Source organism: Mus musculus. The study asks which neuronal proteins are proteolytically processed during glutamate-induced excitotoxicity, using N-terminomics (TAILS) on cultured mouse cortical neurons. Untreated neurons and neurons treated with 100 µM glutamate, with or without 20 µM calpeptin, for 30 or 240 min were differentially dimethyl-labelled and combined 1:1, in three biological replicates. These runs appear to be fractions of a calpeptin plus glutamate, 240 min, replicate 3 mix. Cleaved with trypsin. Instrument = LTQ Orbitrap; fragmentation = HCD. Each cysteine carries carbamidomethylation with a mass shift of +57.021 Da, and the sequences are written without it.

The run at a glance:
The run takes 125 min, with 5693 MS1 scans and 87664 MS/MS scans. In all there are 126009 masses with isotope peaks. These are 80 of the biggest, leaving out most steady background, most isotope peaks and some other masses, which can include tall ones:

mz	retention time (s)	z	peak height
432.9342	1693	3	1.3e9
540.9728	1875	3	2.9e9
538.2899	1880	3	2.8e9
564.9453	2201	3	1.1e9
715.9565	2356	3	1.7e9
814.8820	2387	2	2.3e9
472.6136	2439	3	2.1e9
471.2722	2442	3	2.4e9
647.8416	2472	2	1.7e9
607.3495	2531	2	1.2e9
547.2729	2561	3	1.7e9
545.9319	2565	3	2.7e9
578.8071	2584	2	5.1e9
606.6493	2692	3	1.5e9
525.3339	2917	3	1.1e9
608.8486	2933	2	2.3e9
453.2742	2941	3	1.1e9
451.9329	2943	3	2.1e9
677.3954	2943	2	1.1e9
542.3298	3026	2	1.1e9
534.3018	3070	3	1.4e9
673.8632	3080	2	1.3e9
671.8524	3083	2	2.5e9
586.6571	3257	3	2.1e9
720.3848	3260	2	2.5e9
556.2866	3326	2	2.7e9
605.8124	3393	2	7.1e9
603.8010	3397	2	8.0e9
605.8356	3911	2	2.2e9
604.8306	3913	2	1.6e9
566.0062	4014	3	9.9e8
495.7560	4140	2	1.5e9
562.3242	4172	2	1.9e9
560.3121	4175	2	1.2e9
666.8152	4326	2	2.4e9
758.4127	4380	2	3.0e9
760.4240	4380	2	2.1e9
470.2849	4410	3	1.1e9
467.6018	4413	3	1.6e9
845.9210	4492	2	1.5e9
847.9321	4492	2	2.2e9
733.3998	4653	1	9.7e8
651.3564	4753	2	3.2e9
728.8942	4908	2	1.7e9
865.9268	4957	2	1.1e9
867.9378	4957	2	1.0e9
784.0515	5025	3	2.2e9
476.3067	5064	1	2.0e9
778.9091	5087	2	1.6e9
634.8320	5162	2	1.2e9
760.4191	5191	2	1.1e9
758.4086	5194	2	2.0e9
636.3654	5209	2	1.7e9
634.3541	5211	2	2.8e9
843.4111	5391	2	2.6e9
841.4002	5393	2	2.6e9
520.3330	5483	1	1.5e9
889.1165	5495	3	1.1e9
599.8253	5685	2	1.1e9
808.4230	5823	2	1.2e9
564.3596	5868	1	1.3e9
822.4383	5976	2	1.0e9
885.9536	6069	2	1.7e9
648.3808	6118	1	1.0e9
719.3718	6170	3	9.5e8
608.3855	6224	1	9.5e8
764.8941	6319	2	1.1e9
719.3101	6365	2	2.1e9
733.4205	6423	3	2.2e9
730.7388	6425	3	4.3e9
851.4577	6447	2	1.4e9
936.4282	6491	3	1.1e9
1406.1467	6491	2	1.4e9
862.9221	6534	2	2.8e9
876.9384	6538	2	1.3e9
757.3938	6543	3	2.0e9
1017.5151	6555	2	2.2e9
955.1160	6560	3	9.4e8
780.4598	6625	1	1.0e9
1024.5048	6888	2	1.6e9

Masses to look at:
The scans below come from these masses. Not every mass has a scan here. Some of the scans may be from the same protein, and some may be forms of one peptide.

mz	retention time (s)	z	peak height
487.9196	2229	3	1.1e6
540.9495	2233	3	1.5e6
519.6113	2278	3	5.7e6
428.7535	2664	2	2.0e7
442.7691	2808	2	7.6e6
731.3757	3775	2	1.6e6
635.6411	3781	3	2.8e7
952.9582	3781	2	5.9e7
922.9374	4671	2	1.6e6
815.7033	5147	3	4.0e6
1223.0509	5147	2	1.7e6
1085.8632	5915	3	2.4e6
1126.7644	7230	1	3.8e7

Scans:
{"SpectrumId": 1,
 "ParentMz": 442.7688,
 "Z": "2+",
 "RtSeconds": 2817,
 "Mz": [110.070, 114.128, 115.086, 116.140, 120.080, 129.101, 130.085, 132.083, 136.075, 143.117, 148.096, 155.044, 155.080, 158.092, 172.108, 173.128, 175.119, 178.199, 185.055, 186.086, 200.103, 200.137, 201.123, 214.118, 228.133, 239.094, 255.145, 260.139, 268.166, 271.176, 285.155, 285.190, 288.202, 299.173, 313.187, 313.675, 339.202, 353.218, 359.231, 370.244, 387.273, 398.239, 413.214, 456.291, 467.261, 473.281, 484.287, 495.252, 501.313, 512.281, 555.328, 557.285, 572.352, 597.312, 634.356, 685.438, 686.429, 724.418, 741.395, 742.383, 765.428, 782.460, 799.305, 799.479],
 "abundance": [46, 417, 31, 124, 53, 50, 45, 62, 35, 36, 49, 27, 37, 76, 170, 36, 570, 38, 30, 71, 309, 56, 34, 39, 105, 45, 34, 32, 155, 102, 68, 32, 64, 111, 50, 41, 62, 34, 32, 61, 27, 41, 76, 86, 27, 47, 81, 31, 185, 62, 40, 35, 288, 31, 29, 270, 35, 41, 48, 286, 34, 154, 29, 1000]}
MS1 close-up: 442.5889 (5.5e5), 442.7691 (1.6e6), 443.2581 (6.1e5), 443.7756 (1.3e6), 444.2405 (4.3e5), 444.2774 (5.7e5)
Annotated peaks: 175.119 is y1, 288.202 is y2, 387.273 is y3, 501.313 is y4, 572.352 is y5, 685.438 is y6, 799.479 is y7, 200.103 is b2, 313.187 is b3, 158.092 is y1-NH3, 271.176 is y2-NH3, 370.244 is y3-NH3, 484.287 is y4-NH3, 555.328 is y5-NH3, 782.460 is y7-NH3, 172.108 is a2, 285.190 is a3, 186.086 is int(AN), 200.137 is int(NL-CO), 214.118 is int(NV), 228.133 is int(NL), 285.155 is int(ANV), 299.173 is int(NLA), 398.239 is int(LANV), 413.214 is int(NLAN)
Match: [+28.0313]-GNLANVIR
How sure: 0.90
Source protein: ADP/ATP translocase 2 (Slc25a5, P51881) (or a close relative)

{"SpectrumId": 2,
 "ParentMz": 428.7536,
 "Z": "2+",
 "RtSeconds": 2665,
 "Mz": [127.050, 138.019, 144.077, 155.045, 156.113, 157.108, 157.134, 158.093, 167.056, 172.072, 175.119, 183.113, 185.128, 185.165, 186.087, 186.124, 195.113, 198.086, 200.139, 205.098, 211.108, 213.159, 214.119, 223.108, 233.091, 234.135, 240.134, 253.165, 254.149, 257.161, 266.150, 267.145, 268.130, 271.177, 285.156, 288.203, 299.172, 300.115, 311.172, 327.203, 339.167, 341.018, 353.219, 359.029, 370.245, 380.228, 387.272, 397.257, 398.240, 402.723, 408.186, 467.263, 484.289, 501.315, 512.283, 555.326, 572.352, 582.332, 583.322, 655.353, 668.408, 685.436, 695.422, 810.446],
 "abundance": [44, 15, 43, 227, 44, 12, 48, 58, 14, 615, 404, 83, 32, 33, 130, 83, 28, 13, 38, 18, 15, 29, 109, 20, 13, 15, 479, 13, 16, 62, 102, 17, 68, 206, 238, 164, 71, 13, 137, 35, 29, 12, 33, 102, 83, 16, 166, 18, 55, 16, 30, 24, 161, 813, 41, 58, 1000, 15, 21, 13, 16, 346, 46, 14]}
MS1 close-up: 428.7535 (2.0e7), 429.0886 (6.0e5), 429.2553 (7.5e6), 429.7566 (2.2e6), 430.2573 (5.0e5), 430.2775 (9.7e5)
Against scan 1, this peptide measures about 28.03 Da lighter. Recurring here: scan 1's y1, y2, y3, y4, y5 and y6. Moved by the same mass: scan 1's b2 to 172.072, b3 to 285.156.
Annotated peaks: 175.119 is y1, 288.203 is y2, 387.272 is y3, 501.315 is y4, 572.352 is y5, 685.436 is y6, 172.072 is b2, 285.156 is b3, 157.108 is y1-H2O, 158.093 is y1-NH3, 271.177 is y2-NH3, 370.245 is y3-NH3, 484.289 is y4-NH3, 555.326 is y5-NH3, 668.408 is y6-NH3, 155.045 is b2-NH3, 267.145 is b3-H2O, 268.130 is b3-NH3, 339.167 is b4-NH3, 144.077 is a2, 257.161 is a3, 157.134 is int(LA-CO), 185.128 is int(LA), 185.165 is int(VI-CO), 186.087 is int(AN), 186.124 is int(NV-CO), 213.159 is int(VI), 214.119 is int(NV), 299.172 is int(NLA), 327.203 is int(NVI), 398.240 is int(LANV)
Match: GNLANVIR
How sure: 0.99
Source protein: ADP/ATP translocase 2 (Slc25a5, P51881) (or a close relative)

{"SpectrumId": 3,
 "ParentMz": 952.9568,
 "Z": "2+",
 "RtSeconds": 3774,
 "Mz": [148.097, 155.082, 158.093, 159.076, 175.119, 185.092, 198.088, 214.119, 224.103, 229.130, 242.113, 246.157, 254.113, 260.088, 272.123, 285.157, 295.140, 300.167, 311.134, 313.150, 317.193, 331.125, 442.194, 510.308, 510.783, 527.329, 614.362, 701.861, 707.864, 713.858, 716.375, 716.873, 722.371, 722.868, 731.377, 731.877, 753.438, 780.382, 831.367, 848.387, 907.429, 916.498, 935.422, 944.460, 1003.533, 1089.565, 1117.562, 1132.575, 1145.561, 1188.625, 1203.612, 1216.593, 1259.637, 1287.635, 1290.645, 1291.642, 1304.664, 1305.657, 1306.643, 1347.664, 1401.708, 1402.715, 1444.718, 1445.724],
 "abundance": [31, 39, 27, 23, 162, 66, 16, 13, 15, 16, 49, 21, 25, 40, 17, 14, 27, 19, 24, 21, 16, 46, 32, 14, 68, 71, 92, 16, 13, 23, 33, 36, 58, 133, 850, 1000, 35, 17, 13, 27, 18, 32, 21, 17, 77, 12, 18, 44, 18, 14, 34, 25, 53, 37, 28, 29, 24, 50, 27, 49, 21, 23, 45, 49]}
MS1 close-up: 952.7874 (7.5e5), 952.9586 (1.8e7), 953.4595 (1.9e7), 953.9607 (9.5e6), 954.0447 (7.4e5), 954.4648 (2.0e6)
Annotated peaks: 175.119 is y1, 246.157 is y2, 317.193 is y3, 527.329 is y5, 614.362 is y6, 510.783 is y9++, 731.377 is y14++, 185.092 is b2, 272.123 is b3, 158.093 is y1-NH3, 229.130 is y2-NH3, 300.167 is y3-NH3, 510.308 is y5-NH3, 753.438 is y7-NH3, 916.498 is y8-NH3, 1003.533 is y9-NH3, 1132.575 is y10-NH3, 1203.612 is y11-NH3, 1290.645 is y12-NH3, 1347.664 is y13-NH3, 1444.718 is y14-NH3, 722.371 is y14-H2O++, 722.868 is y14-NH3++, 780.382 is y15-NH3++, 254.113 is b3-H2O, 311.134 is b4-H2O, 155.082 is int(PG), 159.076 is int(AS), 224.103 is int(PGS-H2O), 242.113 is int(PGS), 260.088 is int(SGD), 313.150 is int(PGSA), 331.125 is int(ASGD), 442.194 is int(PGSAE), 731.877 is y14++ isotope, 1291.642 is y12-NH3 isotope, 1445.724 is y14-NH3 isotope
Match: [+42.0106]-AASGDPGSAESYRSPLAAR
How sure: 0.99
Source protein: Adenylosuccinate lyase (Adsl, P54822)

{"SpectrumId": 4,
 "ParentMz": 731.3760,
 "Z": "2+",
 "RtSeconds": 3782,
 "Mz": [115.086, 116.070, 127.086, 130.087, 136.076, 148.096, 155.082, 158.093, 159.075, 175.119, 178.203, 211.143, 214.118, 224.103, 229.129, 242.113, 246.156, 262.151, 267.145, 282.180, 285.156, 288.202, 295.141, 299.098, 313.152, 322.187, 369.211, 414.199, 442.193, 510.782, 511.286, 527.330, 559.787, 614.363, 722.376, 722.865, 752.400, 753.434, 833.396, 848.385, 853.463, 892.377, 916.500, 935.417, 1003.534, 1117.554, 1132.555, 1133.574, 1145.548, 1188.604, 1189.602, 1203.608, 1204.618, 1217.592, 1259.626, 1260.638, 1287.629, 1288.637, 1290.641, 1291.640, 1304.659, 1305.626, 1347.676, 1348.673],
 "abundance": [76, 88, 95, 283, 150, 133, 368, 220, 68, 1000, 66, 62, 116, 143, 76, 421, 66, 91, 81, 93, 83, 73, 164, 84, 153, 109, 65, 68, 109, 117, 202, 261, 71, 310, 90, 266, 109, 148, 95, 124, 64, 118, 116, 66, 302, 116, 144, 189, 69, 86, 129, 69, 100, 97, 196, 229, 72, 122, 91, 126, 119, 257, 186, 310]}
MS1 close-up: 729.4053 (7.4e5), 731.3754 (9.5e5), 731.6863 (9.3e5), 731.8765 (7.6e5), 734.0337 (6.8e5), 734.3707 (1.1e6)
Relative to scan 3, this peptide measures about 443.16 Da lighter. Shared peaks include that scan's y1, y2, y5, y6 and y9++.
Annotated peaks: 175.119 is y1, 246.156 is y2, 527.330 is y5, 614.363 is y6, 510.782 is y9++, 155.082 is b2, 242.113 is b3, 313.152 is b4, 442.193 is b5, 848.385 is b8, 935.417 is b9, 1145.548 is b11, 1287.629 is b13, 158.093 is y1-NH3, 229.129 is y2-NH3, 753.434 is y7-NH3, 916.500 is y8-NH3, 1003.534 is y9-NH3, 1203.608 is y11-NH3, 1290.641 is y12-NH3, 1347.676 is y13-NH3, 224.103 is b3-H2O, 295.141 is b4-H2O, 127.086 is a2, 214.118 is a3, 285.156 is a4, 414.199 is a5, 722.376 is precursor-H2O++, 722.865 is precursor-NH3++, 159.075 is int(SA), 211.143 is int(PL), 282.180 is int(PLA), 369.211 is int(SPLA), 136.076 is Imm-Y, 1204.618 is y11-NH3 isotope, 1291.640 is y12-NH3 isotope
Match: PGSAESYRSPLAAR
How sure: 0.99
Source protein: Adenylosuccinate lyase (Adsl, P54822)

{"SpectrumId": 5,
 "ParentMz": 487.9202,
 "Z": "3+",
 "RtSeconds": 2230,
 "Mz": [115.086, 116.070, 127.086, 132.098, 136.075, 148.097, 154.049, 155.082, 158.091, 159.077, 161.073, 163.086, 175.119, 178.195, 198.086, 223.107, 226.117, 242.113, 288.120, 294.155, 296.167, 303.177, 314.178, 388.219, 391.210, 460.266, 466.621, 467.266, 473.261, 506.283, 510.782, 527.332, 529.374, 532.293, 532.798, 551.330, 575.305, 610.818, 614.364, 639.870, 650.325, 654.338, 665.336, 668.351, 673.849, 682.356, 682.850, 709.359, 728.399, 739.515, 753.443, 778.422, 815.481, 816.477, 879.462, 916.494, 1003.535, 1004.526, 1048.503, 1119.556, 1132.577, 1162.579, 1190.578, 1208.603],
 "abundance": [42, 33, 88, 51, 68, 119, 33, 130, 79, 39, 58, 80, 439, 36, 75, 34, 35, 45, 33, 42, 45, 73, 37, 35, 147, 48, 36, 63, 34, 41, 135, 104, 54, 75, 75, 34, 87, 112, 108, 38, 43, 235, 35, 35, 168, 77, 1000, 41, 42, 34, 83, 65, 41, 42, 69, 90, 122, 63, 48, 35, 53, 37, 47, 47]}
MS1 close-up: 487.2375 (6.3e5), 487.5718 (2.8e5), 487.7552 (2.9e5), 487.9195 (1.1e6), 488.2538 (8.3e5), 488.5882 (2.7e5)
The same neutral mass as scan 4, in a different charge state, but 26 min earlier. The peaks in common include that scan's b2, b3, y1, y5, y6 and y9++.
Annotated peaks: 175.119 is y1, 527.332 is y5, 614.364 is y6, 467.266 is y8++, 510.782 is y9++, 575.305 is y10++, 610.818 is y11++, 654.338 is y12++, 682.850 is y13++, 155.082 is b2, 242.113 is b3, 158.091 is y1-NH3, 753.443 is y7-NH3, 916.494 is y8-NH3, 1003.535 is y9-NH3, 1132.577 is y10-NH3, 673.849 is y13-H2O++, 127.086 is a2, 159.077 is int(SA), 288.120 is int(SAE), 136.075 is Imm-Y
Match: PGSAESYRSPLAAR
How sure: 0.99
Source protein: Adenylosuccinate lyase (Adsl, P54822)

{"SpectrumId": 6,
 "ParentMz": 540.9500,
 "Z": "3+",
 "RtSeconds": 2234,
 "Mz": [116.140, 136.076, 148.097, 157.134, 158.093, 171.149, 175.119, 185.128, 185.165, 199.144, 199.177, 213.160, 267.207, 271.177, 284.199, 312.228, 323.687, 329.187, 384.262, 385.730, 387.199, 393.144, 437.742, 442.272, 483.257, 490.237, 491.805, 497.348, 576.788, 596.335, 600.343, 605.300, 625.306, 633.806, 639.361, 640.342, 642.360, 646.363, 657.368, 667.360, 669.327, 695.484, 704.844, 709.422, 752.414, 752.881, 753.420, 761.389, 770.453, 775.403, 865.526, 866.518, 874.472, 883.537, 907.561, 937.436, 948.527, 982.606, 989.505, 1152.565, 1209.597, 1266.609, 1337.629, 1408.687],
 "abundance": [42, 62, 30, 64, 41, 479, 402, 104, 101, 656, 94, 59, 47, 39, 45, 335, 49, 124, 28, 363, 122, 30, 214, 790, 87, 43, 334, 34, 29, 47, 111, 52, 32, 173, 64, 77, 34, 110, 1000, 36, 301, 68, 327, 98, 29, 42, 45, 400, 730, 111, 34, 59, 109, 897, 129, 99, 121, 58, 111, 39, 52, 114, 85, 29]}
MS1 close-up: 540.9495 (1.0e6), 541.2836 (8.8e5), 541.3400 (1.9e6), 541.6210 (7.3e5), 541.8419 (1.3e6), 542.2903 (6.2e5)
Annotated peaks: 175.119 is y1, 490.237 is y4, 646.363 is y5, 323.687 is y5++, 775.403 is y6, 874.472 is y7, 437.742 is y7++, 989.505 is y8, 1152.565 is y9, 576.788 is y9++, 1209.597 is y10, 605.300 is y10++, 1266.609 is y11, 633.806 is y11++, 1337.629 is y12, 669.327 is y12++, 1408.687 is y13, 704.844 is y13++, 761.389 is y14++, 213.160 is b2, 284.199 is b3, 158.093 is y1-NH3, 752.881 is y14-NH3++, 185.165 is a2, 393.144 is int(GGYD), 136.076 is Imm-Y
Match: [+28.0313]-ALAAGGYDVEK[+28.0313]NNSR
How sure: 0.90
Source protein: Histone H1.5 (H1-5, P43276)

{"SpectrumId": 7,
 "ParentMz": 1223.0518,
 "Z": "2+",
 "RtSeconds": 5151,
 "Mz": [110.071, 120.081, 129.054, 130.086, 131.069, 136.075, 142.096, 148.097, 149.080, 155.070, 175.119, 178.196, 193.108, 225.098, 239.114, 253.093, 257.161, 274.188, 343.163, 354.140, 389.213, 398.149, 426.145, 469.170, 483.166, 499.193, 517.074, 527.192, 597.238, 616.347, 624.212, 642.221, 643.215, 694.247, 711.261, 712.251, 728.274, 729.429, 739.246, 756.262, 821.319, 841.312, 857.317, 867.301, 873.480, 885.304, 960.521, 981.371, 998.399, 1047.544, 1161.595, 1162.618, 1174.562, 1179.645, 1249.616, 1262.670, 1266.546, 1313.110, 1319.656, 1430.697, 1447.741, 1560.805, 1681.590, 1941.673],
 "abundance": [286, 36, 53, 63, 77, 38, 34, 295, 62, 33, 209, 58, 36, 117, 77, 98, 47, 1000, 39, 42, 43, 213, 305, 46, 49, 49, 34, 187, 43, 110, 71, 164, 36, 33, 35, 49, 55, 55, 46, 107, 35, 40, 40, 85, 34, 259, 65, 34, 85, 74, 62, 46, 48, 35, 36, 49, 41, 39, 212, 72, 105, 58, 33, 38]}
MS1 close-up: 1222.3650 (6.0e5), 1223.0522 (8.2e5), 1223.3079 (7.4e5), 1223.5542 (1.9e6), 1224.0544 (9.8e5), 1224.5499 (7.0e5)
Annotated peaks: 175.119 is y1, 274.188 is y2, 389.213 is y3, 616.347 is y6, 729.429 is y7, 873.480 is y9, 960.521 is y10, 1047.544 is y11, 1161.595 is y12, 1319.656 is y14, 1447.741 is y15, 1560.805 is y16, 426.145 is b3, 527.192 is b4, 642.221 is b5, 756.262 is b6, 885.304 is b7, 998.399 is b8, 257.161 is y2-NH3, 1430.697 is y15-NH3, 624.212 is b5-H2O, 739.246 is b6-NH3, 867.301 is b7-H2O, 981.371 is b8-NH3, 398.149 is a3, 857.317 is a7, 225.098 is int(DH-CO), 239.114 is int(HT), 253.093 is int(DH), 343.163 is int(GGLD), 354.140 is int(DHT), 469.170 is int(DHTD), 110.071 is Imm-H
Match: [+42.0106]-MDHTDNELQGTNSSGSLGGLDVR
How sure: 0.99
Source protein: E3 ubiquitin-protein ligase Hakai (Cbll1, Q9JIY2)

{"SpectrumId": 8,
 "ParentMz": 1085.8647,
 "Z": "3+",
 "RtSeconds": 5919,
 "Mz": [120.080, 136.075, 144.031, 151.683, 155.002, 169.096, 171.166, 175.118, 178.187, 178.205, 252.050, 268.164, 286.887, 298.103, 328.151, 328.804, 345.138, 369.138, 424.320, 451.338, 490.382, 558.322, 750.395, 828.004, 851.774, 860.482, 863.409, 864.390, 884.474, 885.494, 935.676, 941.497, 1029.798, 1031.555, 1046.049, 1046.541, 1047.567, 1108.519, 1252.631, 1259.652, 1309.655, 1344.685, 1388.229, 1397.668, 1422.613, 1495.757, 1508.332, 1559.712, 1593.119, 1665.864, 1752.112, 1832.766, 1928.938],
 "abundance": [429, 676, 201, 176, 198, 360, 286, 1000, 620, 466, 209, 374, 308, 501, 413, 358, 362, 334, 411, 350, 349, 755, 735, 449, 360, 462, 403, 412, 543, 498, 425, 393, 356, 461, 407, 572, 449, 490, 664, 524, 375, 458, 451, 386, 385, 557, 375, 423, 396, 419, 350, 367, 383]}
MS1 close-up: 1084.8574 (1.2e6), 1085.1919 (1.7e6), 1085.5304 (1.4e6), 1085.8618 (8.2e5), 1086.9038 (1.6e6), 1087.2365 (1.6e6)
Annotated peaks: none made
Match: not identified

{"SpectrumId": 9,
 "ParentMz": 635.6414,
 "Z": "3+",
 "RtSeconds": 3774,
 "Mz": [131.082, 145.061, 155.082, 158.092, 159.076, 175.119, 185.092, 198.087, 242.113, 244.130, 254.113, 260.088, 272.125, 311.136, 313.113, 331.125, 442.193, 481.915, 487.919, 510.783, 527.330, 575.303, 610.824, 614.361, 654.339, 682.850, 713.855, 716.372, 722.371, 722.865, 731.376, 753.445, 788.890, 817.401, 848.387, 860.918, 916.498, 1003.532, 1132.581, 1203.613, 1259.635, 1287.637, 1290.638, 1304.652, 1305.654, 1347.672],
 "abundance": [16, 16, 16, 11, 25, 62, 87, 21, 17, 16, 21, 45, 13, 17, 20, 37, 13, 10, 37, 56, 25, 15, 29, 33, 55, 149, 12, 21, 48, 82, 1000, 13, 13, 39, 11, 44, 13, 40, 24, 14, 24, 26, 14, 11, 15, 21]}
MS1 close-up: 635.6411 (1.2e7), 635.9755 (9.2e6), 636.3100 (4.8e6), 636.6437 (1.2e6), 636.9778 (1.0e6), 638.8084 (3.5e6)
The same neutral mass as scan 3, at another charge and at about the same time. The peaks in common include scan 3's b2, b3, y1, y5, y6, y9++ and y14++.
Annotated peaks: 175.119 is y1, 527.330 is y5, 614.361 is y6, 510.783 is y9++, 575.303 is y10++, 610.824 is y11++, 654.339 is y12++, 682.850 is y13++, 731.376 is y14++, 788.890 is y15++, 817.401 is y16++, 860.918 is y17++, 185.092 is b2, 272.125 is b3, 158.092 is y1-NH3, 753.445 is y7-NH3, 916.498 is y8-NH3, 1003.532 is y9-NH3, 1132.581 is y10-NH3, 1203.613 is y11-NH3, 1290.638 is y12-NH3, 1347.672 is y13-NH3, 722.371 is y14-H2O++, 722.865 is y14-NH3++, 254.113 is b3-H2O, 311.136 is b4-H2O, 244.130 is a3, 131.082 is int(AS-CO), 145.061 is int(SG), 155.082 is int(PG), 159.076 is int(AS), 242.113 is int(PGS), 260.088 is int(SGD), 331.125 is int(ASGD), 442.193 is int(PGSAE)
Match: [+42.0106]-AASGDPGSAESYRSPLAAR
How sure: 0.99
Source protein: Adenylosuccinate lyase (Adsl, P54822)

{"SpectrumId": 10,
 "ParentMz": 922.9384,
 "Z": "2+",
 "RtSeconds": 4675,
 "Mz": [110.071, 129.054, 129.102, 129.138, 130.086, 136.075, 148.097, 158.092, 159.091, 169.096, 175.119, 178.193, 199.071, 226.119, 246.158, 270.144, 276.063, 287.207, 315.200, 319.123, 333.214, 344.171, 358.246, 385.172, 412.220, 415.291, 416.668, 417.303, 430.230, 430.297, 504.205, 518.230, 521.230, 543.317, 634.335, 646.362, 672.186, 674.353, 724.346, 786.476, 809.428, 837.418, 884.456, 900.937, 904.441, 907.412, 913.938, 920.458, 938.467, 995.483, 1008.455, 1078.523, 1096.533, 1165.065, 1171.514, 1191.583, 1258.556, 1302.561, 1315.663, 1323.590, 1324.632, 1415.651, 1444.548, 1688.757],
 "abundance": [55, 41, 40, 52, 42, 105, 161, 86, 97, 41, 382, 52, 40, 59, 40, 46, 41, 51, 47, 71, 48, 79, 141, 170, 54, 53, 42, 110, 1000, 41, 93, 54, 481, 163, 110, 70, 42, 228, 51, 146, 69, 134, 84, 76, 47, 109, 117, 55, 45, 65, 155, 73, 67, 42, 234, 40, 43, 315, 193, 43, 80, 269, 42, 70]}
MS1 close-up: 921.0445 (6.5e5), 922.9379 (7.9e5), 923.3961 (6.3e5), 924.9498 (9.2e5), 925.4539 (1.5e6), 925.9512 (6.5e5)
Annotated peaks: 175.119 is y1, 521.230 is y3, 907.412 is y7, 1008.455 is y8, 1171.514 is y9, 1302.561 is y10, 1415.651 is y11, 1688.757 is y14, 315.200 is b3, 430.230 is b4, 543.317 is b5, 674.353 is b6, 837.418 is b7, 938.467 is b8, 995.483 is b9, 1096.533 is b10, 1324.632 is b12, 158.092 is y1-NH3, 344.171 is y2-NH3, 504.205 is y3-NH3, 412.220 is b4-H2O, 920.458 is b8-H2O, 1078.523 is b10-H2O, 129.138 is a1, 287.207 is a3, 646.362 is a6, 809.428 is a7, 913.938 is precursor-H2O++, 276.063 is int(DC), 136.075 is Imm-Y, 159.091 is Imm-W
Match: [+28.0313]-KGTDIMYTGTLDCWR
How sure: 0.55
Alternatives: K[+28.0313]GTDIMYTGTLDCWR - 0.25; another sequence or form - 0.20
The site of the modification is ambiguous.
Source protein: ADP/ATP translocase 2 (Slc25a5, P51881)

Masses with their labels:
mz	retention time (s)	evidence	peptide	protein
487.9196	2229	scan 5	PGSAESYRSPLAAR	Adsl
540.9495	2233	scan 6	[+28.0313]-ALAAGGYDVEK[+28.0313]NNSR	H1-5
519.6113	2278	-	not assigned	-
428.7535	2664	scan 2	GNLANVIR	Slc25a5 (or a close relative)
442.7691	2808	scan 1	[+28.0313]-GNLANVIR	Slc25a5 (or a close relative)
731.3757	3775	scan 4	PGSAESYRSPLAAR	Adsl
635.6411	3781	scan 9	[+42.0106]-AASGDPGSAESYRSPLAAR	Adsl
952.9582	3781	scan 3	[+42.0106]-AASGDPGSAESYRSPLAAR	Adsl
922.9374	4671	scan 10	[+28.0313]-KGTDIMYTGTLDCWR (site uncertain)	Slc25a5
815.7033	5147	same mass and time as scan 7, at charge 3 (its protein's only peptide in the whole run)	[+42.0106]-MDHTDNELQGTNSSGSLGGLDVR	Cbll1 (rests on one peptide)
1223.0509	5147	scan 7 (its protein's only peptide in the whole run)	[+42.0106]-MDHTDNELQGTNSSGSLGGLDVR	Cbll1 (rests on one peptide)
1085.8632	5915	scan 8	not assigned	-
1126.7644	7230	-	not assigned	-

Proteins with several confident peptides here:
- Scans 1, 2 and 10: 2 peptides of ADP/ATP translocase 2 (Slc25a5, P51881). These scans cover residues 73-80 and 245-259 of its 298 residues. 1 of the peptides could also come from a close relative.
- Scans 3, 4, 5 and 9: 2 peptides of Adenylosuccinate lyase (Adsl, P54822). These scans cover residues 2-20 of its 484 residues.